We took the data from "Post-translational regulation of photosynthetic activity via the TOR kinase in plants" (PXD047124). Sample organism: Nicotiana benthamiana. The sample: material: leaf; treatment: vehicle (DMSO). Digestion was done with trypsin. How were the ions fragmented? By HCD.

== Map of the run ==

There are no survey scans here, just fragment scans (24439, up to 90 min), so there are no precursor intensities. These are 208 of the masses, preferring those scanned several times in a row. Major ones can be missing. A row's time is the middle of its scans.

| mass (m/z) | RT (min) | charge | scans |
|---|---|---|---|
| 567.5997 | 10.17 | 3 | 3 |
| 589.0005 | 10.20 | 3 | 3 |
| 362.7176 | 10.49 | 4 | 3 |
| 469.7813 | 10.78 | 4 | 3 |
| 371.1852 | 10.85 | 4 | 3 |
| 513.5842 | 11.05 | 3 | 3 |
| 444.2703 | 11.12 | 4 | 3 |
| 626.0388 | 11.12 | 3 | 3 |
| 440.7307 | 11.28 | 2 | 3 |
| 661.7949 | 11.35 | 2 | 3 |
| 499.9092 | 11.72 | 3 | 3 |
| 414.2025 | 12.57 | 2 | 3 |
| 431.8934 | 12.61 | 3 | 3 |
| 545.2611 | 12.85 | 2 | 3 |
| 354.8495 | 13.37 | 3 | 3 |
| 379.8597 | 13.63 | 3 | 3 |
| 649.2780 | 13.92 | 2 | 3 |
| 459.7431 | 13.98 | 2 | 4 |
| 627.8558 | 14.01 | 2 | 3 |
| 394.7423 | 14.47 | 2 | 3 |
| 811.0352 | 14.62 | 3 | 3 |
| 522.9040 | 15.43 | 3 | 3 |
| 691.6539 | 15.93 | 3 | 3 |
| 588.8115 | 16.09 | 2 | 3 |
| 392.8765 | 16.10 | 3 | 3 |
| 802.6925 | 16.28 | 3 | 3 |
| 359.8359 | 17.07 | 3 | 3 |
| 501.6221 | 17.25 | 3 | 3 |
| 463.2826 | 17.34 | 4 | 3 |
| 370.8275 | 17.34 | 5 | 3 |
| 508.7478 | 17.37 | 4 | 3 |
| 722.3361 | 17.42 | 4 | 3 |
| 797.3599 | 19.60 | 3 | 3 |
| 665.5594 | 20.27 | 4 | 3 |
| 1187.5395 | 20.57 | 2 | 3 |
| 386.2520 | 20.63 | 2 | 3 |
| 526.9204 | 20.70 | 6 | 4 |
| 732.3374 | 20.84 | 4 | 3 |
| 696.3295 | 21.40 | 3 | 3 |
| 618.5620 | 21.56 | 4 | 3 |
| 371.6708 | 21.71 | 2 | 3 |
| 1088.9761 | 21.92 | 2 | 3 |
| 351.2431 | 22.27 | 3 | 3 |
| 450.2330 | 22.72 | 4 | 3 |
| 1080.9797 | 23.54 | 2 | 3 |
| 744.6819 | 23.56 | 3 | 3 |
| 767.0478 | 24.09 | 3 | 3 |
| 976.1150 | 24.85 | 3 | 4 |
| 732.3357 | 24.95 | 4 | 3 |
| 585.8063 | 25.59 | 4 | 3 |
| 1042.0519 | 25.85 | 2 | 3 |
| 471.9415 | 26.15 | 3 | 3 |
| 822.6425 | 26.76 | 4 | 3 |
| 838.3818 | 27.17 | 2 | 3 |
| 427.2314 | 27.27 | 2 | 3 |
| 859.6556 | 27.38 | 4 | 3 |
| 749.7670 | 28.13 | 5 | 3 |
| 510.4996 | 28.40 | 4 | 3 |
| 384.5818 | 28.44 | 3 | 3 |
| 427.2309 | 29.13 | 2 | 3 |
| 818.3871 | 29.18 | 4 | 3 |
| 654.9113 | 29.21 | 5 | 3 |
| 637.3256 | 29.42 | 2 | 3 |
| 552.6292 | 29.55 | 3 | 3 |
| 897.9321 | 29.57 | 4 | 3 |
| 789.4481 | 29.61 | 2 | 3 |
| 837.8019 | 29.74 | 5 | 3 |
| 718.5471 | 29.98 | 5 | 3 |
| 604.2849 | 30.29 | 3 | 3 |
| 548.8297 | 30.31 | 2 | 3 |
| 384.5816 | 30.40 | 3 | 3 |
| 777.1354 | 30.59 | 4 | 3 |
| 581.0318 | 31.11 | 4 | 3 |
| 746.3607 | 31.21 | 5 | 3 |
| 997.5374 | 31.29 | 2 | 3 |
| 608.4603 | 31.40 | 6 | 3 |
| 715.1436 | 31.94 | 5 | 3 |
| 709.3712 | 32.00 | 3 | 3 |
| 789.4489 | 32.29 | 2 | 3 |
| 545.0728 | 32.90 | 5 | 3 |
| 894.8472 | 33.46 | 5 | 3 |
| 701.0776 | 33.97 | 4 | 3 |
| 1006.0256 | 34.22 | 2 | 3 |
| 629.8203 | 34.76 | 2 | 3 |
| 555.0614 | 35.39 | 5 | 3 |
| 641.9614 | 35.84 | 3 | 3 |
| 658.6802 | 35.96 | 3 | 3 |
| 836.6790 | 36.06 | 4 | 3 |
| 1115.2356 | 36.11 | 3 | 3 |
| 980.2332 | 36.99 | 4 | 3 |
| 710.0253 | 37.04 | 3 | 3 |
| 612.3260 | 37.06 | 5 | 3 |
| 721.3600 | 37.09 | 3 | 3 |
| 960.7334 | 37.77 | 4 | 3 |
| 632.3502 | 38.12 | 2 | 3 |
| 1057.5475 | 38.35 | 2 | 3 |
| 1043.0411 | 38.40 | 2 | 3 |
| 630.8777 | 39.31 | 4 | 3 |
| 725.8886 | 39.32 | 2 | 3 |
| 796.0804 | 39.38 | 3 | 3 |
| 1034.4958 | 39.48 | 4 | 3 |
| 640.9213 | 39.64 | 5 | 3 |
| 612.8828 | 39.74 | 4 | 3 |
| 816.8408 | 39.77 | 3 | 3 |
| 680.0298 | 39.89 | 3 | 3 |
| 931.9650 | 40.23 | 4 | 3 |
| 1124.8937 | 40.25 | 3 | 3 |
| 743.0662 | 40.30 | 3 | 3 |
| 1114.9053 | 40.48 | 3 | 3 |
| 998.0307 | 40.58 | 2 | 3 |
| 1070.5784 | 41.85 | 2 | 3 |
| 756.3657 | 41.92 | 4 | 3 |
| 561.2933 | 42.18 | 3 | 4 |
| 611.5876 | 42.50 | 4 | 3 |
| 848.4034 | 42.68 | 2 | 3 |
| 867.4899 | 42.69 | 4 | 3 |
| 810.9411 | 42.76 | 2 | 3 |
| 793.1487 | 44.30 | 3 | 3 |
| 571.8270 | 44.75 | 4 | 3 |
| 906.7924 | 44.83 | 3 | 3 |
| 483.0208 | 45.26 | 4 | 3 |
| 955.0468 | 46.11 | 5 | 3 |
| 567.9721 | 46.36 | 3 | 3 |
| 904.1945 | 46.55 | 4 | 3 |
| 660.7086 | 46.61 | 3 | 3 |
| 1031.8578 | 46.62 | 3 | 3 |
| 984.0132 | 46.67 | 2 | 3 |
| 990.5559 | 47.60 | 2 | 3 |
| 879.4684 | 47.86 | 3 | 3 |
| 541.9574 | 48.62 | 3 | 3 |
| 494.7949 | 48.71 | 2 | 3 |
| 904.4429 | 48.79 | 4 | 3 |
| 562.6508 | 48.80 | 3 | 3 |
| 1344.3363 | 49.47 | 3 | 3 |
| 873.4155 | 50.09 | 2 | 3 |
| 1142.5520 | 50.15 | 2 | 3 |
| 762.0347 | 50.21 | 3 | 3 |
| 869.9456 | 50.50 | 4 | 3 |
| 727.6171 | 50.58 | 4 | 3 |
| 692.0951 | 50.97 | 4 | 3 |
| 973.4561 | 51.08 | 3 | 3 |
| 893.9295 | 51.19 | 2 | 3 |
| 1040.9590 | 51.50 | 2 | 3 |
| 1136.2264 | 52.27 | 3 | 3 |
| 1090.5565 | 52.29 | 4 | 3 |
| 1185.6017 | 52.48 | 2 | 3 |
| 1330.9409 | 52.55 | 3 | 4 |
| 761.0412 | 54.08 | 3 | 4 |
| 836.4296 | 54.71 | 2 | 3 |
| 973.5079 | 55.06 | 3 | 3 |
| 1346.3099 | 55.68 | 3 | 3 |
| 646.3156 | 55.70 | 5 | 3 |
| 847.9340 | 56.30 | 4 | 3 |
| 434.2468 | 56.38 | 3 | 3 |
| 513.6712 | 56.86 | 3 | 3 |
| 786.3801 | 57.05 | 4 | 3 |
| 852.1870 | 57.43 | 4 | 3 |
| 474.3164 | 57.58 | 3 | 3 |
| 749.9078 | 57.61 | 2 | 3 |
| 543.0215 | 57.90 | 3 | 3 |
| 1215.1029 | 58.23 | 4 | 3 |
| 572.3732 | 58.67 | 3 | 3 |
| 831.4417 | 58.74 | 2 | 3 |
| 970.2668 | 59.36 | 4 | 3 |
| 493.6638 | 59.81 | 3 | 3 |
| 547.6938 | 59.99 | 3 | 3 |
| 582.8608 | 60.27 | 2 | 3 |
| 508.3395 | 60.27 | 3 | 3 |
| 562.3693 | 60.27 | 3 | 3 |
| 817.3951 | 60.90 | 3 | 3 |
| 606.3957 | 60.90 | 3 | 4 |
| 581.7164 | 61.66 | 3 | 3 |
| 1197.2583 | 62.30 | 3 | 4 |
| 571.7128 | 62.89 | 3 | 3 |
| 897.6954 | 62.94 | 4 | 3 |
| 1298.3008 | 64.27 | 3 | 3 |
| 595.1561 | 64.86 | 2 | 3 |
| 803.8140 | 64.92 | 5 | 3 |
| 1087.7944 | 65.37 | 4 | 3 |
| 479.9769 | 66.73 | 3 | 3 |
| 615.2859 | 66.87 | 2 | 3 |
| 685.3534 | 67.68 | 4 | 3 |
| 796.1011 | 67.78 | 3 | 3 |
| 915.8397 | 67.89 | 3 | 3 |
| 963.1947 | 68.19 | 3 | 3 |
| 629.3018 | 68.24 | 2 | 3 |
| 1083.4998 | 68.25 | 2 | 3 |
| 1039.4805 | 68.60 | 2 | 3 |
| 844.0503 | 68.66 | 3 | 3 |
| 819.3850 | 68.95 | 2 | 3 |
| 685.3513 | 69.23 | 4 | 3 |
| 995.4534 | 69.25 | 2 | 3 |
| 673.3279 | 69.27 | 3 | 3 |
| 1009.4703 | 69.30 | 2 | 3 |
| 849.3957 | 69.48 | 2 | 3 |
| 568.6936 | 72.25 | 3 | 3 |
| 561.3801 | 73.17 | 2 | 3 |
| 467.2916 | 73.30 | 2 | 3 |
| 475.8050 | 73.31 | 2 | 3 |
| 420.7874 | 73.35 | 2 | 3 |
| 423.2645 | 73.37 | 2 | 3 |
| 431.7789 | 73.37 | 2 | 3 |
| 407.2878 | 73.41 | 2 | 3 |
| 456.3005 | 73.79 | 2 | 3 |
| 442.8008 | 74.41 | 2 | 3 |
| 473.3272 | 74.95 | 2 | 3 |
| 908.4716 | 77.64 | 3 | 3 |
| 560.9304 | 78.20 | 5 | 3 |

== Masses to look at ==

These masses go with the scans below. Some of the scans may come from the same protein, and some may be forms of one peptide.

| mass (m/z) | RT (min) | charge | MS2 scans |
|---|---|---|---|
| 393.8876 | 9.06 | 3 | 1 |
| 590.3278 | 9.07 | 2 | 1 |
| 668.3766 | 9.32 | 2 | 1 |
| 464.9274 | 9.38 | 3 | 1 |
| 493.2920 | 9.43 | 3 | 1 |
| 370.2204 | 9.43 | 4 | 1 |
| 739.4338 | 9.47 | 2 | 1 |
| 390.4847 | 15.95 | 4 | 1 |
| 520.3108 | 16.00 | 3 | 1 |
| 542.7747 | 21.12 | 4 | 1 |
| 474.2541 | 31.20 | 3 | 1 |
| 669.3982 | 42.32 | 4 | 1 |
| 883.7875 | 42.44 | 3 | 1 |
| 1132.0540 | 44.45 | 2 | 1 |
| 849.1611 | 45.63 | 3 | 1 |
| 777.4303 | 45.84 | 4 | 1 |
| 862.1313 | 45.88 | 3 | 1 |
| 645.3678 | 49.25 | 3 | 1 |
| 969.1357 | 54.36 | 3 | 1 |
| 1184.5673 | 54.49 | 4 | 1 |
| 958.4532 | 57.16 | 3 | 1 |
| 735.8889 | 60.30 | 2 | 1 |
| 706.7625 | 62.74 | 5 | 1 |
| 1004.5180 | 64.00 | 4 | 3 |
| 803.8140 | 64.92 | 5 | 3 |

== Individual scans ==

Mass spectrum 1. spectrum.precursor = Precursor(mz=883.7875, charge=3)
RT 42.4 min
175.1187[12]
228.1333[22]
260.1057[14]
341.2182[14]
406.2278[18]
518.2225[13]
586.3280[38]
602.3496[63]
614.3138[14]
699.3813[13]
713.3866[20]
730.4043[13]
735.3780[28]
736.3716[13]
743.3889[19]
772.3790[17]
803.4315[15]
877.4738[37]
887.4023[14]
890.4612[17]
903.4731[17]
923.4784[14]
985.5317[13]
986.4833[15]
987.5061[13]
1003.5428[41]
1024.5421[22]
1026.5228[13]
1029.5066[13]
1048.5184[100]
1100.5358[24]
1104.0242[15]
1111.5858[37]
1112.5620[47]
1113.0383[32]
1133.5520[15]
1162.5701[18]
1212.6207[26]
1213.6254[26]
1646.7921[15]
Fragment annotation: 406.2278 y_4, 602.3496 y_6 +PV, 730.4043 y_7 +Q, 877.4738 y_8 +F, 1024.5421 y_9 +F, 1111.5858 y_10 +S, 1212.6207 y_11 +T, 1646.7921 y_15, 803.4315 b_7, 890.4612 b_8 +S, 1003.5428 b_9 +I, 713.3866 y_7-NH3, 985.5317 b_9-H2O, 1213.6254 y_11 13C
Best hit: FLKEDGISIPSSYTSFFQPVTASK
Match confidence: 0.90

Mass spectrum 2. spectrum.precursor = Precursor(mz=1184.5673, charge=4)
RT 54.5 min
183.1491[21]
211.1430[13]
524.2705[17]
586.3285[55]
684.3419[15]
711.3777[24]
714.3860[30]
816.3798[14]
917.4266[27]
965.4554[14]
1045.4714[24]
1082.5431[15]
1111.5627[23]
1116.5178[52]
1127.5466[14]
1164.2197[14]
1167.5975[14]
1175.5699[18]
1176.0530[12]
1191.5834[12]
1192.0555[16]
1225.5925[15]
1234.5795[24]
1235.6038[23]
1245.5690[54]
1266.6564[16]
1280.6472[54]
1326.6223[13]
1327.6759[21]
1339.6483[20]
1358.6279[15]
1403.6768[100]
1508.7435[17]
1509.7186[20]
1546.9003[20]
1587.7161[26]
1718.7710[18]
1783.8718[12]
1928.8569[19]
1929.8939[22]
Fragment annotation: 524.2705 y_4, 816.3798 y_6 +YE, 917.4266 y_7 +T, 1045.4714 y_8 +Q, 1116.5178 y_9 +A, 1245.5690 y_10 +E, 1358.6279 y_11 +L, 1587.7161 y_13 +DN, 1718.7710 y_14 +M, 1234.5795 b_20²⁺, 1339.6483 b_22²⁺ +PL, 1403.6768 b_23²⁺ +Q, 1508.7435 b_25²⁺ +PL, 183.1491 int. PL-CO, 211.1430 int. PL, 684.3419 int. PLMDNL
Best hit: MDPLPEQERFELGYRDYLQSPLQPLMDNLEAQTYETFEK at M+1
Match confidence: 0.90

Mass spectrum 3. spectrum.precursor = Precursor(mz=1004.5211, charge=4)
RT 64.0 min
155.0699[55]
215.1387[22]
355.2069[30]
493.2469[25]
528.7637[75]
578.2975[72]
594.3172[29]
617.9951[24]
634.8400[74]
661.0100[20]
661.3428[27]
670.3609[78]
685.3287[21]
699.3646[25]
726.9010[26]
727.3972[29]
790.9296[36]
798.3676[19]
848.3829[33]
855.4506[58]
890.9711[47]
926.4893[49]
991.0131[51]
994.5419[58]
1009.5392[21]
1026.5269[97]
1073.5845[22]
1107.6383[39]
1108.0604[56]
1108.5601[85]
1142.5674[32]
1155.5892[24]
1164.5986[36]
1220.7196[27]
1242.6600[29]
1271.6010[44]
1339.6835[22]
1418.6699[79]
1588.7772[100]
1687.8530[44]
Fragment annotation: 355.2069 y_3 +HAK, 699.3646 y_6 +C[Carbamidomethyl]AI, 926.4893 y_8 +NL, 1142.5674 y_10 +DT, 1271.6010 y_11 +E, 1418.6699 y_12 +F, 1588.7772 y_14 +GL, 1687.8530 y_15 +V, 493.2469 b_8²⁺, 528.7637 b_9²⁺ +A, 1155.5892 b_10 +V, 578.2975 b_10²⁺, 634.8400 b_11²⁺ +L, 670.3609 b_12²⁺ +A, 726.9010 b_13²⁺ +L, 790.9296 b_14²⁺ +Q, 855.4506 b_15²⁺ +E, 890.9711 b_16²⁺ +A, 594.3172 b_16³⁺, 617.9951 b_17³⁺ +A, 991.0131 b_18²⁺ +E, 661.0100 b_18³⁺, 1026.5269 b_19²⁺ +A, 1108.0604 b_20²⁺ +Y, 1164.5986 b_21²⁺ +L, 1242.6600 b_23²⁺ +VG, 661.3428 b_18³⁺ 13C, 727.3972 b_13²⁺ 13C, 1108.5601 b_20²⁺ 13C
Best hit: TDLRFQSHAVLALQEAAEAYLVGLFEDTNLC[Carbamidomethyl]AIHAK
Match confidence: 0.90

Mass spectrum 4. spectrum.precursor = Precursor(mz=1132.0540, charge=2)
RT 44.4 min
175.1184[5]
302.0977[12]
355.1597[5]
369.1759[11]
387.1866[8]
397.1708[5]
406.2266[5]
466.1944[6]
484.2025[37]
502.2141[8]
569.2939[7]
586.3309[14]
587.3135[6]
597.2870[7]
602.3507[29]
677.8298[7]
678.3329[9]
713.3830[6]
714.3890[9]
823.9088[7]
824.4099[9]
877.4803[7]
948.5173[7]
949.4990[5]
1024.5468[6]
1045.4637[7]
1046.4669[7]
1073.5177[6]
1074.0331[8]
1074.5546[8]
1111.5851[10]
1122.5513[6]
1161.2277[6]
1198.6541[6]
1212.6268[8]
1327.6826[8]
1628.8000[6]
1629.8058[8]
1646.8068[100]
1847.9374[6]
Fragment annotation: 406.2266 y_4, 602.3507 y_6 +PV, 877.4803 y_8 +FQ, 1024.5468 y_9 +F, 1111.5851 y_10 +S, 1212.6268 y_11 +T, 1646.8068 y_15, 823.9088 y_15²⁺, 302.0977 b_3 +EDG, 502.2141 b_5 +IS, 713.3830 y_7-NH3, 1628.8000 y_15-H2O, 397.1708 b_4-H2O, 484.2025 b_5-H2O, 597.2870 b_6-H2O, 1122.5513 parent-NH3²⁺, 714.3890 y_7-NH3 13C, 824.4099 y_15²⁺ 13C, 1629.8058 y_15-H2O 13C
Best hit: EDGISIPSSYTSFFQPVTASK at M+2
Match confidence: 0.90

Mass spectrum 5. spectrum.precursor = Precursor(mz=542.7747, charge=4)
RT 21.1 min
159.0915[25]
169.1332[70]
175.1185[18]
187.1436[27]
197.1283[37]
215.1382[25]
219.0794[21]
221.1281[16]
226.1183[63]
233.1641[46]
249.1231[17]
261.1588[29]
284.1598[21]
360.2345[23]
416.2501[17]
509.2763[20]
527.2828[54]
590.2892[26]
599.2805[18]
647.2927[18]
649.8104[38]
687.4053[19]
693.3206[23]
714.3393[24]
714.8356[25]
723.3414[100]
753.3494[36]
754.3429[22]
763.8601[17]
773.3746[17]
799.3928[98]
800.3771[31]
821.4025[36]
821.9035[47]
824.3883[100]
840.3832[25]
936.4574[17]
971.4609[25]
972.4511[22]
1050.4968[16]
Fragment annotation: 799.3928 y_7, 936.4574 y_8 +H, 1050.4968 y_9 +N, 599.2805 y_10²⁺ +F, 649.8104 y_11²⁺ +T, 723.3414 y_12²⁺ +F, 821.4025 y_14²⁺ +PV, 215.1382 b_2 +LT, 527.2828 b_5 +SPQ, 590.2892 y_10-H2O²⁺, 714.3393 y_12-H2O²⁺, 714.8356 y_12-NH3²⁺, 763.8601 y_13-H2O²⁺, 197.1283 b_2-H2O, 284.1598 b_3-H2O, 509.2763 b_5-H2O, 187.1436 a_2, 221.1281 int. FT-CO, 226.1183 int. PQ, 249.1231 int. FT, 821.9035 y_14²⁺ 13C
Best hit: LTSPQPVFTFNHPEHSTTK
Match confidence: 0.90

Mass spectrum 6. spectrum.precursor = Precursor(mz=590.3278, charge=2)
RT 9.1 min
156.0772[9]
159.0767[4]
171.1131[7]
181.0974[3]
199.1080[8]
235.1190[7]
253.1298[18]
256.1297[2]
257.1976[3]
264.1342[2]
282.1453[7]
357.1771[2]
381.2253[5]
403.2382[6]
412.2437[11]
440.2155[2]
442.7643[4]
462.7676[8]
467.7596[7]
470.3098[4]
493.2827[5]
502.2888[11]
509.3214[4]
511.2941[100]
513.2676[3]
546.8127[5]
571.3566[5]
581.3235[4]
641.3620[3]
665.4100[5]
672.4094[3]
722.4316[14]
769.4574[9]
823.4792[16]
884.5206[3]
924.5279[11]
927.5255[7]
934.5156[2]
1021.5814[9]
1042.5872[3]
Fragment annotation: 156.0772 y_1 +H, 253.1298 y_2 +P, 381.2253 y_3 +K, 509.3214 y_4 +K, 665.4100 y_6 +GV, 722.4316 y_7 +G, 823.4792 y_8 +T, 412.2437 y_8²⁺, 924.5279 y_9 +T, 462.7676 y_9²⁺, 1021.5814 y_10 +P, 511.2941 y_10²⁺, 546.8127 y_11²⁺ +A, 159.0767 b_2 +SA, 256.1297 b_3 +P, 357.1771 b_4 +T, 927.5255 b_10, 235.1190 y_2-H2O, 403.2382 y_8-H2O²⁺, 502.2888 y_10-H2O²⁺, 440.2155 b_5-H2O, 581.3235 parent-H2O²⁺, 171.1131 int. PT-CO, 181.0974 int. PT-H2O, 199.1080 int. PT, 257.1976 int. KK, 513.2676 int. PTTGGV
Best hit: SAPTTGGVKKPH
Match confidence: 0.99

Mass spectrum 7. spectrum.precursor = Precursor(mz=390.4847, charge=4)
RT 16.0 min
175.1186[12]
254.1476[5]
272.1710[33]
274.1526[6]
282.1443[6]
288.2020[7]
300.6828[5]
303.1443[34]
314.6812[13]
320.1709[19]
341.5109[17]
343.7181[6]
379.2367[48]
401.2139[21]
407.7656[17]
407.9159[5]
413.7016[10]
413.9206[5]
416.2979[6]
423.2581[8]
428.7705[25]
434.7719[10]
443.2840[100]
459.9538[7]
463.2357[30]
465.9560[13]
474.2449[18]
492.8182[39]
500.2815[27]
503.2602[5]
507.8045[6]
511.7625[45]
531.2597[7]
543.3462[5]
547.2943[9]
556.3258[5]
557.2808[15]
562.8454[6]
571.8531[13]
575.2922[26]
Fragment annotation: 416.2979 y_3 +IRK, 407.7656 y_6²⁺ +LRE, 443.2840 y_7²⁺ +A, 492.8182 y_8²⁺ +V, 543.3462 y_9²⁺ +T, 571.8531 y_10²⁺ +G, 413.9206 y_11³⁺ +P, 465.9560 y_12³⁺ +R, 320.1709 b_2 +YR, 474.2449 b_4 +PG, 575.2922 b_5 +T, 434.7719 y_7-NH3²⁺, 562.8454 y_10-H2O²⁺, 303.1443 b_2-NH3, 557.2808 b_5-H2O, 547.2943 a_5
Best hit: YRPGTVALREIRK
Match confidence: 0.99

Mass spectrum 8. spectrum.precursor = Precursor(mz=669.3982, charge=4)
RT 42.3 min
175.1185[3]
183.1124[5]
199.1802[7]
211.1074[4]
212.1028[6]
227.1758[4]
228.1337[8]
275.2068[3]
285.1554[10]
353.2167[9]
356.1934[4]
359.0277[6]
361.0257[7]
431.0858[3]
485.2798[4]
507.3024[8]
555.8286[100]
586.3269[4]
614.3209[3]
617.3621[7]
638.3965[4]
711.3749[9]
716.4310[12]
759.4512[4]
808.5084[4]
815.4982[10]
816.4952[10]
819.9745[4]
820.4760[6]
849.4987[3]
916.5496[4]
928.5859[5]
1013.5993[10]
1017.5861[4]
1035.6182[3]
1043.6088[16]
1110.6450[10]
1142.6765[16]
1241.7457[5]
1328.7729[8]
Fragment annotation: 275.2068 y_2 +KK, 617.3621 y_5 +NVE, 716.4310 y_6 +V, 815.4982 y_7 +V, 928.5859 y_8 +L, 1043.6088 y_9 +D, 1142.6765 y_10 +V, 1241.7457 y_11 +V, 1328.7729 y_12 +S, 819.9745 y_15²⁺ +PNV, 759.4512 y_21³⁺, 228.1337 b_2 +LN, 285.1554 b_3 +G, 211.1074 b_2-NH3, 356.1934 int. NGIA, 816.4952 y_7 13C, 820.4760 y_15²⁺ 13C
Best hit: LNGIALRVPTPNVSVVDLVVNVEKK at M+1
Match confidence: 0.98

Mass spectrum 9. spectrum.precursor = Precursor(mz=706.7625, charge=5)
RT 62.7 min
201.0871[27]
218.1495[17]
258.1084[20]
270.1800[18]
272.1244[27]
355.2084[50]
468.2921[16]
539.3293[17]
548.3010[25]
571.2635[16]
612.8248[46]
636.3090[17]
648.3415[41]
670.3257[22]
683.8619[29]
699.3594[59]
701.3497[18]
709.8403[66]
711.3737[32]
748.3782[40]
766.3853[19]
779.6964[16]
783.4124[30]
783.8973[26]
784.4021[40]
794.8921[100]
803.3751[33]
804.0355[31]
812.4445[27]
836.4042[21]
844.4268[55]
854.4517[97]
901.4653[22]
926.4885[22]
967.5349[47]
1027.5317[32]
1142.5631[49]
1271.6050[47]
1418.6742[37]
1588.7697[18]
Against scan 3, the neutral mass is about 485.28 Da lighter. Shared peaks include scan 3's y_3, y_6, y_8, y_10, y_11, y_12 and y_14. Shifted by that mass, divided by the ion's charge: that scan's b_10 to 670.3257 (b_6 here), b_14²⁺ to 548.3010 (b_10²⁺ here), b_15²⁺ to 612.8248 (b_11²⁺ here), b_16²⁺ to 648.3415 (b_12²⁺ here), b_18²⁺ to 748.3782 (b_14²⁺ here).
Fragment annotation: 218.1495 y_2 +AK, 355.2084 y_3 +H, 468.2921 y_4 +I, 539.3293 y_5 +A, 699.3594 y_6 +C[Carbamidomethyl], 812.4445 y_7 +L, 926.4885 y_8 +N, 1027.5317 y_9 +T, 1142.5631 y_10 +D, 1271.6050 y_11 +E, 636.3090 y_11²⁺, 1418.6742 y_12 +F, 709.8403 y_12²⁺, 766.3853 y_13²⁺ +L, 1588.7697 y_14 +G, 794.8921 y_14²⁺, 844.4268 y_15²⁺ +V, 571.2635 b_5, 670.3257 b_6 +V, 783.4124 b_7 +L, 854.4517 b_8 +A, 967.5349 b_9 +L, 548.3010 b_10²⁺ +Q, 612.8248 b_11²⁺ +E, 648.3415 b_12²⁺ +A, 683.8619 b_13²⁺ +A, 748.3782 b_14²⁺ +E, 783.8973 b_15²⁺ +A, 201.0871 int. EA, 258.1084 int. QE, 270.1800 int. LVG, 272.1244 int. EAA, 784.4021 b_15²⁺ 13C
Best hit: FQSHAVLALQEAAEAYLVGLFEDTNLC[Carbamidomethyl]AIHAK
Match confidence: 0.99

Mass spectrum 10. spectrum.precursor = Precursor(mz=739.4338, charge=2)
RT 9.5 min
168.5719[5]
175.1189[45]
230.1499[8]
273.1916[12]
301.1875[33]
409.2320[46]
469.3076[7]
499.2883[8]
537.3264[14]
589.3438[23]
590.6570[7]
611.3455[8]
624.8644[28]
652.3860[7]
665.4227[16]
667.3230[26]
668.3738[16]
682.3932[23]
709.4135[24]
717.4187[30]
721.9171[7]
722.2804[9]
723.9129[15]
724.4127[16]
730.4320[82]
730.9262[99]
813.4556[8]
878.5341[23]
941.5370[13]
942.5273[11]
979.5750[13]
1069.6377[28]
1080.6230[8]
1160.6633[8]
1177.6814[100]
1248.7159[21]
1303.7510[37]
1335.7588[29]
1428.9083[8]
Fragment annotation: 175.1189 y_1 +R, 409.2320 y_3 +PH, 537.3264 y_4 +K, 665.4227 y_5 +K, 878.5341 y_8 +GGV, 979.5750 y_9 +T, 1080.6230 y_10 +T, 1177.6814 y_11 +P, 589.3438 y_11²⁺, 1248.7159 y_12 +A, 624.8644 y_12²⁺, 1335.7588 y_13 +S, 668.3738 y_13²⁺, 230.1499 b_2 +K[Methyl]S, 301.1875 b_3 +A, 499.2883 b_5 +PT, 813.4556 b_9, 941.5370 b_10 +K, 1069.6377 b_11 +K, 1303.7510 b_13 +PH, 652.3860 b_13²⁺, 1160.6633 y_11-NH3, 273.1916 a_3, 730.4320 parent-H2O²⁺, 730.9262 parent-NH3²⁺
Best hit: K[Methyl]SAPTTGGVKKPHR
Match confidence: 0.90

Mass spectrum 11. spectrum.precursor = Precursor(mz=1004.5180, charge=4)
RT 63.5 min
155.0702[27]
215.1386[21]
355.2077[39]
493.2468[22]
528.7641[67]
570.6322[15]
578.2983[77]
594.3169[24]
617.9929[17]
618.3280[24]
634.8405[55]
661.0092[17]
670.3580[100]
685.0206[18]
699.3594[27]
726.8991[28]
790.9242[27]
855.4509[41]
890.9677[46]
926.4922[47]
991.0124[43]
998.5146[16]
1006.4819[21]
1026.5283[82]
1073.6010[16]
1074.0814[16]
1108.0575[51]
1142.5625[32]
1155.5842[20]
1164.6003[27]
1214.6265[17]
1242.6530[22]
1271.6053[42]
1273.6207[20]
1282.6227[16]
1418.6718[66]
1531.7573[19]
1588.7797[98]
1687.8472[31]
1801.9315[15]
Same precursor as scan 3. Recurring here: that scan's y_3, y_6, y_8, y_10, y_11, y_12, y_14 and y_15.
Fragment annotation: 355.2077 y_3 +HAK, 699.3594 y_6 +C[Carbamidomethyl]AI, 926.4922 y_8 +NL, 1142.5625 y_10 +DT, 1271.6053 y_11 +E, 1418.6718 y_12 +F, 1531.7573 y_13 +L, 1588.7797 y_14 +G, 1687.8472 y_15 +V, 493.2468 b_8²⁺, 528.7641 b_9²⁺ +A, 1155.5842 b_10 +V, 578.2983 b_10²⁺, 634.8405 b_11²⁺ +L, 670.3580 b_12²⁺ +A, 726.8991 b_13²⁺ +L, 790.9242 b_14²⁺ +Q, 855.4509 b_15²⁺ +E, 570.6322 b_15³⁺, 890.9677 b_16²⁺ +A, 594.3169 b_16³⁺, 617.9929 b_17³⁺ +A, 991.0124 b_18²⁺ +E, 661.0092 b_18³⁺, 1026.5283 b_19²⁺ +A, 1108.0575 b_20²⁺ +Y, 1164.6003 b_21²⁺ +L, 1242.6530 b_23²⁺ +VG, 1273.6207 y_23-NH3²⁺, 618.3280 b_17³⁺ 13C
Best hit: TDLRFQSHAVLALQEAAEAYLVGLFEDTNLC[Carbamidomethyl]AIHAK
Match confidence: 0.99

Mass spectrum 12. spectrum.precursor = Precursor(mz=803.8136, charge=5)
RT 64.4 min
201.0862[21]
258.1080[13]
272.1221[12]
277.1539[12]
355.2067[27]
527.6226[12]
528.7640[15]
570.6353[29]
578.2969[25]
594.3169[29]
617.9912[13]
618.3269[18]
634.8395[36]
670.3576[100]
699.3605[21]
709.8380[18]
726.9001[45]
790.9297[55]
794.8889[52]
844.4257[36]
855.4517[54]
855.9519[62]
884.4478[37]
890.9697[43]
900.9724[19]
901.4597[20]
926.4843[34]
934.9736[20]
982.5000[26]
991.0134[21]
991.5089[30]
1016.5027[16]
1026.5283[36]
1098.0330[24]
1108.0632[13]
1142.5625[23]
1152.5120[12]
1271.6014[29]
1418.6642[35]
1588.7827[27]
The same neutral mass as scan 11, at another charge. Shared peaks include that scan's b_20²⁺, y_3, y_6, y_8, y_10, y_11, y_12 and y_14.
Fragment annotation: 355.2067 y_3 +HAK, 699.3605 y_6 +C[Carbamidomethyl]AI, 926.4843 y_8 +NL, 1142.5625 y_10 +DT, 1271.6014 y_11 +E, 1418.6642 y_12 +F, 709.8380 y_12²⁺, 1588.7827 y_14 +GL, 794.8889 y_14²⁺, 844.4257 y_15²⁺ +V, 900.9724 y_16²⁺ +L, 982.5000 y_17²⁺ +Y, 528.7640 b_9²⁺, 578.2969 b_10²⁺ +V, 634.8395 b_11²⁺ +L, 670.3576 b_12²⁺ +A, 726.9001 b_13²⁺ +L, 790.9297 b_14²⁺ +Q, 527.6226 b_14³⁺, 855.4517 b_15²⁺ +E, 570.6353 b_15³⁺, 890.9697 b_16²⁺ +A, 594.3169 b_16³⁺, 617.9912 b_17³⁺ +A, 991.0134 b_18²⁺ +E, 1026.5283 b_19²⁺ +A, 1108.0632 b_20²⁺ +Y, 201.0862 int. EA, 258.1080 int. QE, 272.1221 int. EAA, 277.1539 int. YL, 618.3269 b_17³⁺ 13C, 855.9519 b_15²⁺ 13C, 991.5089 b_18²⁺ 13C
Best hit: TDLRFQSHAVLALQEAAEAYLVGLFEDTNLC[Carbamidomethyl]AIHAK
Match confidence: 0.99

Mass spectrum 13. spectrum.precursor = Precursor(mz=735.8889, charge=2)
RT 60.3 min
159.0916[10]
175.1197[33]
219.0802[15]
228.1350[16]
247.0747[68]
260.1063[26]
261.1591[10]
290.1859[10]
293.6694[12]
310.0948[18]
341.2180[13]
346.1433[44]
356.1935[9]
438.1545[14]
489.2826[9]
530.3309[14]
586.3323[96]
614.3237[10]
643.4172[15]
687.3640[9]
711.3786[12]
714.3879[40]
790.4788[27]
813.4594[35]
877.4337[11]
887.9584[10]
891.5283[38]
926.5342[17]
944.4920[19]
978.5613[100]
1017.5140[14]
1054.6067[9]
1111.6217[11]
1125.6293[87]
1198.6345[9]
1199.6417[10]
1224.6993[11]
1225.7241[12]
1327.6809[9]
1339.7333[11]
Fragment annotation: 175.1197 y_1 +R, 530.3309 y_4 +ELL, 643.4172 y_5 +I, 790.4788 y_6 +F, 891.5283 y_7 +T, 978.5613 y_8 +S, 1125.6293 y_9 +F, 1224.6993 y_10 +V, 1339.7333 y_11 +D, 247.0747 b_2 +MD, 346.1433 b_3 +V, 219.0802 a_2, 261.1591 int. FI
Best hit: MDVFSTFIELLR
Match confidence: 0.99

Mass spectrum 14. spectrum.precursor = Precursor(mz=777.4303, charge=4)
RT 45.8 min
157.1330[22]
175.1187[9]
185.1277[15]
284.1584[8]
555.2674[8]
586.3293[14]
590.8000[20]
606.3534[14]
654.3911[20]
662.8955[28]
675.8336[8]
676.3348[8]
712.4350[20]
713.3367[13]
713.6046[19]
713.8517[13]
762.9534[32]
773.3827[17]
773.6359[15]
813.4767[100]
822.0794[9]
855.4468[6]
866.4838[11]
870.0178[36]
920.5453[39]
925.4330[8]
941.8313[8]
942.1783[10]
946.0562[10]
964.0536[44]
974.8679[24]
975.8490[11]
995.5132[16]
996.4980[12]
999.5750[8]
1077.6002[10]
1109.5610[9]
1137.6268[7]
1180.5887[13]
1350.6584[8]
Fragment annotation: 175.1187 y_1 +R, 606.3534 y_12²⁺, 662.8955 y_13²⁺ +L, 712.4350 y_14²⁺ +V, 762.9534 y_15²⁺ +T, 813.4767 y_16²⁺ +T, 870.0178 y_17²⁺ +I, 920.5453 y_18²⁺ +T, 964.0536 y_19²⁺ +S, 999.5750 y_20²⁺ +A, 941.8313 y_27³⁺, 974.8679 y_28³⁺ +V, 185.1277 b_2 +AL, 654.3911 b_6, 995.5132 b_9 +PDE, 1109.5610 b_10 +N, 1180.5887 b_11 +A, 590.8000 b_11²⁺, 1350.6584 b_13-H2O, 675.8336 b_13-H2O²⁺, 157.1330 a_2, 676.3348 b_13-H2O²⁺ 13C
Best hit: ALVDRVPDENASTITTVLMVVGAGRGPLVR
Match confidence: 0.99

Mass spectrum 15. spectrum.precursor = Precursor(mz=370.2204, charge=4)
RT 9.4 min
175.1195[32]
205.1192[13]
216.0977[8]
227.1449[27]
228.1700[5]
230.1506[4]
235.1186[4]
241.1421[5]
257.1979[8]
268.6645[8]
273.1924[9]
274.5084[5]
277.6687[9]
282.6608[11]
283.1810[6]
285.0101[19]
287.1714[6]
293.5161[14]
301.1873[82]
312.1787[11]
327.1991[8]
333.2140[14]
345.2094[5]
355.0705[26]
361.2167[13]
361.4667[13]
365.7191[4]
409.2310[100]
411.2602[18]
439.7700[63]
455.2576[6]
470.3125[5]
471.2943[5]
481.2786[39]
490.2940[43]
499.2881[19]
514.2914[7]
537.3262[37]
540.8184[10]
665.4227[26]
Same neutral mass as scan 10, in a different charge state and at about the same time. Shared peaks include that scan's b_2, b_3, b_5, y_1, y_3, y_4 and y_5.
Fragment annotation: 175.1195 y_1 +R, 312.1787 y_2 +H, 409.2310 y_3 +P, 205.1192 y_3²⁺, 537.3262 y_4 +K, 665.4227 y_5 +K, 333.2140 y_5²⁺, 411.2602 y_7²⁺ +GV, 274.5084 y_7³⁺, 439.7700 y_8²⁺ +G, 293.5161 y_8³⁺, 490.2940 y_9²⁺ +T, 327.1991 y_9³⁺, 540.8184 y_10²⁺ +T, 230.1506 b_2 +K[Methyl]S, 301.1873 b_3 +A, 499.2881 b_5 +PT, 481.2786 b_5-H2O, 241.1421 b_5-H2O²⁺, 273.1924 a_3, 471.2943 a_5, 365.7191 parent-H2O⁴⁺, 216.0977 int. TGG, 228.1700 int. VK, 235.1186 int. PH, 257.1979 int. KK
Best hit: K[Methyl]SAPTTGGVKKPHR
Match confidence: 0.85

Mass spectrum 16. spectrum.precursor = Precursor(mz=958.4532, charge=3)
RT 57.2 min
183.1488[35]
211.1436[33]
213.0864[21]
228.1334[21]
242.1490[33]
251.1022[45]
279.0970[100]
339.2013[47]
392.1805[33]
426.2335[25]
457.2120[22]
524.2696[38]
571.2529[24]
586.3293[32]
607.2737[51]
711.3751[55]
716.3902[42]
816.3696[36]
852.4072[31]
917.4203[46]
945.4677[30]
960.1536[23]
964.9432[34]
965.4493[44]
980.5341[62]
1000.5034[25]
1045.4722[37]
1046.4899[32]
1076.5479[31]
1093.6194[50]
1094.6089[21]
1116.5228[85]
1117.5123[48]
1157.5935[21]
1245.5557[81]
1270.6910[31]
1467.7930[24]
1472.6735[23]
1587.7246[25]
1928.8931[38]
Fragment annotation: 524.2696 y_4, 816.3696 y_6 +YE, 917.4203 y_7 +T, 1045.4722 y_8 +Q, 1116.5228 y_9 +A, 1245.5557 y_10 +E, 1472.6735 y_12 +NL, 1587.7246 y_13 +D, 1928.8931 y_16 +PLM, 964.9432 y_16²⁺, 279.0970 b_2 +DY, 392.1805 b_3 +L, 607.2737 b_5 +QS, 945.4677 b_8 +PLQ, 251.1022 a_2, 183.1488 int. PL-CO, 211.1436 int. PL, 228.1334 int. NL, 242.1490 int. LQ, 339.2013 int. PLQ, 426.2335 int. LQSP, 457.2120 int. PLMD, 571.2529 int. PLMDN, 965.4493 y_16²⁺ 13C
Best hit: DYLQSPLQPLMDNLEAQTYETFEK
Match confidence: 0.99

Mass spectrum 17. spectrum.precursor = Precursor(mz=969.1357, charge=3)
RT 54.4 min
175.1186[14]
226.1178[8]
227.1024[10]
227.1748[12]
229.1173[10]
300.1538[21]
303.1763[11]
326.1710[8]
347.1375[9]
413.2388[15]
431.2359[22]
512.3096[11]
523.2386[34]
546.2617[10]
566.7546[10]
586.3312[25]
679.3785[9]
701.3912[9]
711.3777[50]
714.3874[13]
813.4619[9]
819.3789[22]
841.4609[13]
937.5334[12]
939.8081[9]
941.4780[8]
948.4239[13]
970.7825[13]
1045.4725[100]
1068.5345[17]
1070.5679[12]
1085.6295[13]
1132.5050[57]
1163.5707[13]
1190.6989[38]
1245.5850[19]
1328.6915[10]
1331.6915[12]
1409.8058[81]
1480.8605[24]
Fragment annotation: 175.1186 y_1 +R, 303.1763 y_2 +Q, 431.2359 y_4 +GA, 546.2617 y_5 +D, 819.3789 y_7 +C[Carbamidomethyl]L, 948.4239 y_8 +E, 1045.4725 y_9 +P, 523.2386 y_9²⁺, 1132.5050 y_10 +S, 566.7546 y_10²⁺, 1245.5850 y_11 +L, 300.1538 b_3 +ADI, 413.2388 b_4 +L, 512.3096 b_5 +V, 841.4609 b_8 +SEL, 227.1024 int. PE, 227.1748 int. IL, 229.1173 int. DI
Best hit: ADILVSELLGSFGDNELSPEC[Carbamidomethyl]LDGAQR
Match confidence: 0.99

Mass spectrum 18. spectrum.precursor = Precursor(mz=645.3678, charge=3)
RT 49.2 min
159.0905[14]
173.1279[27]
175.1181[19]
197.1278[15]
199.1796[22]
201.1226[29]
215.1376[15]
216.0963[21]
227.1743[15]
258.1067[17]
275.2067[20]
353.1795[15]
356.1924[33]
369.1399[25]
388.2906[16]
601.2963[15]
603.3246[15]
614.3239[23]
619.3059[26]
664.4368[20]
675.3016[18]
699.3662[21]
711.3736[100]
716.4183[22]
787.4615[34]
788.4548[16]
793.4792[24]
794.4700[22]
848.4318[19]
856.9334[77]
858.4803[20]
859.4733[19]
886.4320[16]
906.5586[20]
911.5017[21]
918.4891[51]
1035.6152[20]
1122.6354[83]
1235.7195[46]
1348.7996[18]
Fragment annotation: none made
Best hit: no peptide assigned

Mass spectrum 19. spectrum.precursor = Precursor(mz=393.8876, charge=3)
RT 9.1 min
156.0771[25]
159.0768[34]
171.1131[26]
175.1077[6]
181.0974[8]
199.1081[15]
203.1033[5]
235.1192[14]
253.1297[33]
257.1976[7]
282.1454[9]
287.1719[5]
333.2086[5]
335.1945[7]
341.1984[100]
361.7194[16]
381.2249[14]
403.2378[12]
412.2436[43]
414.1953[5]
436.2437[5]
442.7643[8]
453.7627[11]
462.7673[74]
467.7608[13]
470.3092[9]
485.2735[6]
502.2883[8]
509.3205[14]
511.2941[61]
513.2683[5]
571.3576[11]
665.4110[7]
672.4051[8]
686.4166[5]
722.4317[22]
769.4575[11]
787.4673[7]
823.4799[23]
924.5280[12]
The same neutral mass as scan 6, at another charge and at about the same time. Shared peaks include that scan's y_4, y_6, y_7, y_8, y_8²⁺, y_9, y_9²⁺ and y_10²⁺.
Fragment annotation: 156.0771 y_1 +H, 253.1297 y_2 +P, 381.2249 y_3 +K, 509.3205 y_4 +K, 665.4110 y_6 +GV, 333.2086 y_6²⁺, 722.4317 y_7 +G, 361.7194 y_7²⁺, 823.4799 y_8 +T, 412.2436 y_8²⁺, 924.5280 y_9 +T, 462.7673 y_9²⁺, 511.2941 y_10²⁺ +P, 341.1984 y_10³⁺, 159.0768 b_2 +SA, 235.1192 y_2-H2O, 403.2378 y_8-H2O²⁺, 453.7627 y_9-H2O²⁺, 502.2883 y_10-H2O²⁺, 171.1131 int. PT-CO, 175.1077 int. TT-CO, 181.0974 int. PT-H2O, 199.1081 int. PT, 203.1033 int. TT, 257.1976 int. KK, 513.2683 int. PTTGGV
Best hit: SAPTTGGVKKPH
Match confidence: 0.99

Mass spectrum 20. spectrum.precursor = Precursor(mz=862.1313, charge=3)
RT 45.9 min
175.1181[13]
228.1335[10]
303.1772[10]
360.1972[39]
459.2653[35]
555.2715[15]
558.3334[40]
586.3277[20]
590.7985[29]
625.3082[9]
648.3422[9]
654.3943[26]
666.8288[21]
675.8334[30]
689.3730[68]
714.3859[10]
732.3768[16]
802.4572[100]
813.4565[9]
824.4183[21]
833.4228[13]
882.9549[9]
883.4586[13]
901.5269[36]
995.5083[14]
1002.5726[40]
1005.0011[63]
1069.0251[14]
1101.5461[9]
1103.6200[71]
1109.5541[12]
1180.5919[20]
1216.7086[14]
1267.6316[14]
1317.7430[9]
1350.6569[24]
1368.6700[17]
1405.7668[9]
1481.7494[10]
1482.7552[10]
Compared with scan 14, this peptide measures about 522.32 Da lighter. Shared peaks include scan 14's b_6, b_9, b_10, b_11, b_11²⁺ and y_1.
Fragment annotation: 175.1181 y_1 +R, 303.1772 y_3 +AG, 360.1972 y_4 +G, 459.2653 y_5 +V, 558.3334 y_6 +V, 689.3730 y_7 +M, 802.4572 y_8 +L, 901.5269 y_9 +V, 1002.5726 y_10 +T, 1103.6200 y_11 +T, 1216.7086 y_12 +I, 1317.7430 y_13 +T, 654.3943 b_6, 995.5083 b_9 +PDE, 1109.5541 b_10 +N, 1180.5919 b_11 +A, 590.7985 b_11²⁺, 1267.6316 b_12 +S, 1368.6700 b_13 +T, 1481.7494 b_14 +I, 625.3082 b_12-H2O²⁺, 1350.6569 b_13-H2O, 675.8334 b_13-H2O²⁺, 732.3768 b_14-H2O²⁺, 833.4228 b_16-H2O²⁺, 882.9549 b_17-H2O²⁺, 228.1335 int. VGA, 883.4586 b_17-H2O²⁺ 13C, 1482.7552 b_14 13C
Best hit: ALVDRVPDENASTITTVLMVVGAGR
Match confidence: 0.99

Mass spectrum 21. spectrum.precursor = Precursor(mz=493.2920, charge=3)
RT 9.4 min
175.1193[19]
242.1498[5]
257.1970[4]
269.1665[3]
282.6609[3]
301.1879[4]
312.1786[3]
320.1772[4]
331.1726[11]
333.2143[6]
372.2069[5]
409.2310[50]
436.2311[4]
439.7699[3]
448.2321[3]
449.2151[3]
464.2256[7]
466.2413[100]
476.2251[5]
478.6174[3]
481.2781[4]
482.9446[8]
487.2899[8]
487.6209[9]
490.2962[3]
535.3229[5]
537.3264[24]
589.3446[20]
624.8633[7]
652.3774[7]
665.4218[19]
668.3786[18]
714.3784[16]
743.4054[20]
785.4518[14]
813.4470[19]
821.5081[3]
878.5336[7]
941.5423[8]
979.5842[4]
The same neutral mass as scan 10, in a different charge state and at about the same time. Shared peaks include that scan's y_3, y_4, y_5, y_8, y_9, y_11²⁺, y_12²⁺ and y_13²⁺.
Fragment annotation: 175.1193 y_1 +R, 312.1786 y_2 +H, 409.2310 y_3 +P, 537.3264 y_4 +K, 269.1665 y_4²⁺, 665.4218 y_5 +K, 333.2143 y_5²⁺, 821.5081 y_7 +GV, 878.5336 y_8 +G, 439.7699 y_8²⁺, 979.5842 y_9 +T, 490.2962 y_9²⁺, 589.3446 y_11²⁺ +PT, 624.8633 y_12²⁺ +A, 668.3786 y_13²⁺ +S, 301.1879 b_3 +K[Methyl]SA, 714.3784 b_8, 813.4470 b_9 +V, 941.5423 b_10 +K, 535.3229 b_11²⁺ +K, 652.3774 b_13²⁺ +PH, 481.2781 b_5-H2O, 320.1772 b_7-H2O²⁺, 785.4518 a_9, 487.2899 parent-H2O³⁺, 487.6209 parent-NH3³⁺, 257.1970 int. KK
Best hit: K[Methyl]SAPTTGGVKKPHR
Match confidence: 0.90

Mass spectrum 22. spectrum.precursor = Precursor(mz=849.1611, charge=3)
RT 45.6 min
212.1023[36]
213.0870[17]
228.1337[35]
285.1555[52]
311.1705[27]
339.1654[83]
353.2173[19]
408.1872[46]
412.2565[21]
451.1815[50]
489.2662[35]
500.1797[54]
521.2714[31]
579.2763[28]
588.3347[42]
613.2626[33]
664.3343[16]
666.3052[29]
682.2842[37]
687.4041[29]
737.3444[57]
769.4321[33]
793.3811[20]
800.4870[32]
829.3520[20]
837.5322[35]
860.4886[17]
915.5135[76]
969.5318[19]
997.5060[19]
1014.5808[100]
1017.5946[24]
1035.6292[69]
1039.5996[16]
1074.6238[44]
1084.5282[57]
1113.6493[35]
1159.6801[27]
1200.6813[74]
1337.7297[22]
Fragment annotation: 489.2662 y_4, 588.3347 y_5 +V, 687.4041 y_6 +V, 800.4870 y_7 +L, 915.5135 y_8 +D, 1014.5808 y_9 +V, 1113.6493 y_10 +V, 1200.6813 y_11 +S, 1074.6238 y_20²⁺, 1159.6801 y_22²⁺ +GI, 228.1337 b_2 +LN, 285.1555 b_3 +G, 837.5322 b_8, 1035.6292 b_10 +PT, 212.1023 int. PN, 311.1705 int. PNV, 412.2565 int. VVNV
Best hit: LNGIALRVPTPNVSVVDLVVNVEK
Match confidence: 0.99

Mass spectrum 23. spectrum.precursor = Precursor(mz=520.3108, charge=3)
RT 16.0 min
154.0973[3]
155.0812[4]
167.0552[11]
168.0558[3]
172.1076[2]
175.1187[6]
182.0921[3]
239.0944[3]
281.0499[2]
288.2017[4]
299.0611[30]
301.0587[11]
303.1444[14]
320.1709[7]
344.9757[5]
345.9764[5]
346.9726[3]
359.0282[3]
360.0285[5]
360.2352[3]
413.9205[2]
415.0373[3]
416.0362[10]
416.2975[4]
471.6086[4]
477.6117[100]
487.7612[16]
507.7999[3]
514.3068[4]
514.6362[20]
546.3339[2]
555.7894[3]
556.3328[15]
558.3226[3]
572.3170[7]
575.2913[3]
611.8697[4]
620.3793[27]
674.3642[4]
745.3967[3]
The same neutral mass as scan 7, at another charge and at about the same time. Shared peaks include that scan's b_2, b_5, y_3 and y_11³⁺.
Fragment annotation: 416.2975 y_3 +IRK, 620.3793 y_11²⁺, 413.9205 y_11³⁺, 320.1709 b_2 +YR, 575.2913 b_5 +PGT, 674.3642 b_6 +V, 745.3967 b_7 +A, 507.7999 b_9²⁺ +LR, 572.3170 b_10²⁺ +E, 611.8697 y_11-NH3²⁺, 303.1444 b_2-NH3, 514.3068 parent-H2O³⁺, 514.6362 parent-NH3³⁺
Best hit: YRPGTVALREIRK
Match confidence: 0.99

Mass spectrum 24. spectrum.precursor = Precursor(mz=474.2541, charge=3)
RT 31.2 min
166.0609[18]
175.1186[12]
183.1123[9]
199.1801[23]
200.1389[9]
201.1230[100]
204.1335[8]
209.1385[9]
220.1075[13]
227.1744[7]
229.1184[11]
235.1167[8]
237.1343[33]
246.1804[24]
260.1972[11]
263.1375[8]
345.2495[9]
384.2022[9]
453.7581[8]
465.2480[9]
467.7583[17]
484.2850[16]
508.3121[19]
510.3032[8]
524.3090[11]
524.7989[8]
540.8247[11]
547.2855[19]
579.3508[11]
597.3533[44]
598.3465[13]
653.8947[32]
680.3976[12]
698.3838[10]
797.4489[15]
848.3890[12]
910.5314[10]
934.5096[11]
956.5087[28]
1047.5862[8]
Fragment annotation: 246.1804 y_2 +VK, 345.2495 y_3 +V, 508.3121 y_4 +Y, 579.3508 y_5 +A, 680.3976 y_6 +T, 956.5087 y_8 +FE, 547.2855 y_9²⁺ +H, 229.1184 b_2 +DL, 465.2480 b_4 +VH, 201.1230 a_2, 384.2022 int. VHF
Best hit: DLVHFETAYVVK
Match confidence: 0.99

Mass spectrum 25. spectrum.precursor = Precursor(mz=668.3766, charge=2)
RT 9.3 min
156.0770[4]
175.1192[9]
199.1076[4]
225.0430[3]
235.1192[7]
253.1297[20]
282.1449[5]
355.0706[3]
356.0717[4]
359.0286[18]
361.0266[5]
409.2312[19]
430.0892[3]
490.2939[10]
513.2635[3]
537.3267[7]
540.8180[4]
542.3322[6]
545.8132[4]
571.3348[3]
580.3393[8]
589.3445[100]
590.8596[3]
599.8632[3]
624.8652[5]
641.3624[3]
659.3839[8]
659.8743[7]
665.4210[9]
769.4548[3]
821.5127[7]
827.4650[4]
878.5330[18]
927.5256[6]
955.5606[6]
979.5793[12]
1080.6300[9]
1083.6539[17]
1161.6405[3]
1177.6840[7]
Against scan 6, this peptide measures about 156.10 Da heavier. The peaks in common include that scan's b_10. Shifted by that mass: scan 6's y_2 to 409.2312 (y_3 here), y_3 to 537.3267 (y_4 here), y_4 to 665.4210 (y_5 here), y_6 to 821.5127 (y_7 here), y_7 to 878.5330 (y_8 here).
Fragment annotation: 175.1192 y_1 +R, 409.2312 y_3 +PH, 537.3267 y_4 +K, 665.4210 y_5 +K, 821.5127 y_7 +GV, 878.5330 y_8 +G, 979.5793 y_9 +T, 490.2939 y_9²⁺, 1080.6300 y_10 +T, 540.8180 y_10²⁺, 1177.6840 y_11 +P, 589.3445 y_11²⁺, 624.8652 y_12²⁺ +A, 927.5256 b_10, 1161.6405 b_12 +PH, 580.3393 y_11-H2O²⁺, 199.1076 int. PT, 235.1192 int. PH, 513.2635 int. PTTGGV
Best hit: SAPTTGGVKKPHR
Match confidence: 0.99

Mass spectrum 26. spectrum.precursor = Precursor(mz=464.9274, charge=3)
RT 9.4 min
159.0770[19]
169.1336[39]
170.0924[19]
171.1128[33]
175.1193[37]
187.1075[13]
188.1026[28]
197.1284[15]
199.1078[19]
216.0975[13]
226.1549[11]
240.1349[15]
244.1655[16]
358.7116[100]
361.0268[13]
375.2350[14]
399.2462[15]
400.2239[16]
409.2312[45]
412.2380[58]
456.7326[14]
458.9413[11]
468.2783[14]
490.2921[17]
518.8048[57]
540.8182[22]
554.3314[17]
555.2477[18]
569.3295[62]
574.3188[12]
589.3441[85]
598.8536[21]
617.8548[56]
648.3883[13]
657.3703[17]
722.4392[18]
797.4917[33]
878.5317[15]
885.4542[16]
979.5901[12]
Fragment annotation: 175.1193 y_1 +R, 409.2312 y_3 +PH, 722.4392 y_5 +KK[Carbamidomethyl], 878.5317 y_7 +GV, 468.2783 y_8²⁺ +G, 518.8048 y_9²⁺ +T, 569.3295 y_10²⁺ +T, 617.8548 y_11²⁺ +P, 412.2380 y_11³⁺, 159.0770 b_2 +SA, 400.2239 b_9²⁺, 216.0975 int. TGG
Best hit: SAPTTGGVKK[Carbamidomethyl]PHR
Match confidence: 0.35
Other possibilities: SAPTTGGVK[Carbamidomethyl]KPHR - 0.35
These differ only in where the modification sits.

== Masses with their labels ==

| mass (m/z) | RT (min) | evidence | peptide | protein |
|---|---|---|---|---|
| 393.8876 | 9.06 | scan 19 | SAPTTGGVKKPH | H3 |
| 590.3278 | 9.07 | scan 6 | SAPTTGGVKKPH | H3 |
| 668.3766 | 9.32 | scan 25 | SAPTTGGVKKPHR | H3 |
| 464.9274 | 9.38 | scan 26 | SAPTTGGVKK[Carbamidomethyl]PHR (only a guess) | H3, if the peptide is right |
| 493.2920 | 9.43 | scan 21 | K[Methyl]SAPTTGGVKKPHR | H3 |
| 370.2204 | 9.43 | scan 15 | K[Methyl]SAPTTGGVKKPHR | H3 |
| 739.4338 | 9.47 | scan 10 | K[Methyl]SAPTTGGVKKPHR | H3 |
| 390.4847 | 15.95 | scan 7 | YRPGTVALREIRK | H3 |
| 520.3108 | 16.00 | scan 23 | YRPGTVALREIRK | H3 |
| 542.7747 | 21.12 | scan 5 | LTSPQPVFTFNHPEHSTTK | Protein arginine N-methyltransferase (A0A1U7X981) |
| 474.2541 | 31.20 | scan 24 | DLVHFETAYVVK | Protein arginine N-methyltransferase (A0A1U7X981) |
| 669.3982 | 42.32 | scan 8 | LNGIALRVPTPNVSVVDLVVNVEKK at M+1 | Glyceraldehyde-3-phosphate dehydrogenase (A0A1S4AE99) |
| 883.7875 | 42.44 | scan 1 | FLKEDGISIPSSYTSFFQPVTASK | Protein arginine N-methyltransferase (A0A1U7X981) |
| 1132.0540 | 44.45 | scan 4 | EDGISIPSSYTSFFQPVTASK at M+2 | Protein arginine N-methyltransferase (A0A1U7X981) |
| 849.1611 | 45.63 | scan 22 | LNGIALRVPTPNVSVVDLVVNVEK | Glyceraldehyde-3-phosphate dehydrogenase (A0A1S4AE99) |
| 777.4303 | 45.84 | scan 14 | ALVDRVPDENASTITTVLMVVGAGRGPLVR | Protein arginine N-methyltransferase (A0A1U7X981) |
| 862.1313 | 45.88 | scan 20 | ALVDRVPDENASTITTVLMVVGAGR | Protein arginine N-methyltransferase (A0A1U7X981) |
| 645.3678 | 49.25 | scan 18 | unknown | - |
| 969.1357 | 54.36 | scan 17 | ADILVSELLGSFGDNELSPEC[Carbamidomethyl]LDGAQR | Protein arginine N-methyltransferase (A0A1U7X981) |
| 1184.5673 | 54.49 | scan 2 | MDPLPEQERFELGYRDYLQSPLQPLMDNLEAQTYETFEK at M+1 | Protein arginine N-methyltransferase (A0A1U7X981) |
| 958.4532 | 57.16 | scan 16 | DYLQSPLQPLMDNLEAQTYETFEK | Protein arginine N-methyltransferase (A0A1U7X981) |
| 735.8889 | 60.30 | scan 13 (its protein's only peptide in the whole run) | MDVFSTFIELLR | Cullin-associated NEDD8-dissociated protein 1 (A0A1S4B3A6) (rests on one peptide) |
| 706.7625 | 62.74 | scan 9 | FQSHAVLALQEAAEAYLVGLFEDTNLC[Carbamidomethyl]AIHAK | H3 |
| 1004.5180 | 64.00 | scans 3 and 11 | TDLRFQSHAVLALQEAAEAYLVGLFEDTNLC[Carbamidomethyl]AIHAK | H3 |
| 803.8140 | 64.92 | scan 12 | TDLRFQSHAVLALQEAAEAYLVGLFEDTNLC[Carbamidomethyl]AIHAK | H3 |

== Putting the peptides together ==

- Scans 1, 2, 4, 5, 14, 16, 17, 20 and 24: 9 peptides of Protein arginine N-methyltransferase (LOC104235380, A0A1U7X981, Nicotiana sylvestris). These scans cover residues 311-349, 364-393, 450-500, 510-521 and 528-546 of its 656 residues.
- Scans 3, 6, 7, 9, 10, 11, 12, 15, 19, 21, 23 and 25: 6 peptides of Histone H3.3 (H3, Q76N23, Nicotiana tabacum). These scans cover residues 28-54 and 81-116 of its 136 residues. Scan 26 may belong here too.
- Scans 8 and 22: 2 peptides of Glyceraldehyde-3-phosphate dehydrogenase (LOC107796678, A0A1S4AE99, Nicotiana tabacum). These scans cover residues 312-336 of its 449 residues.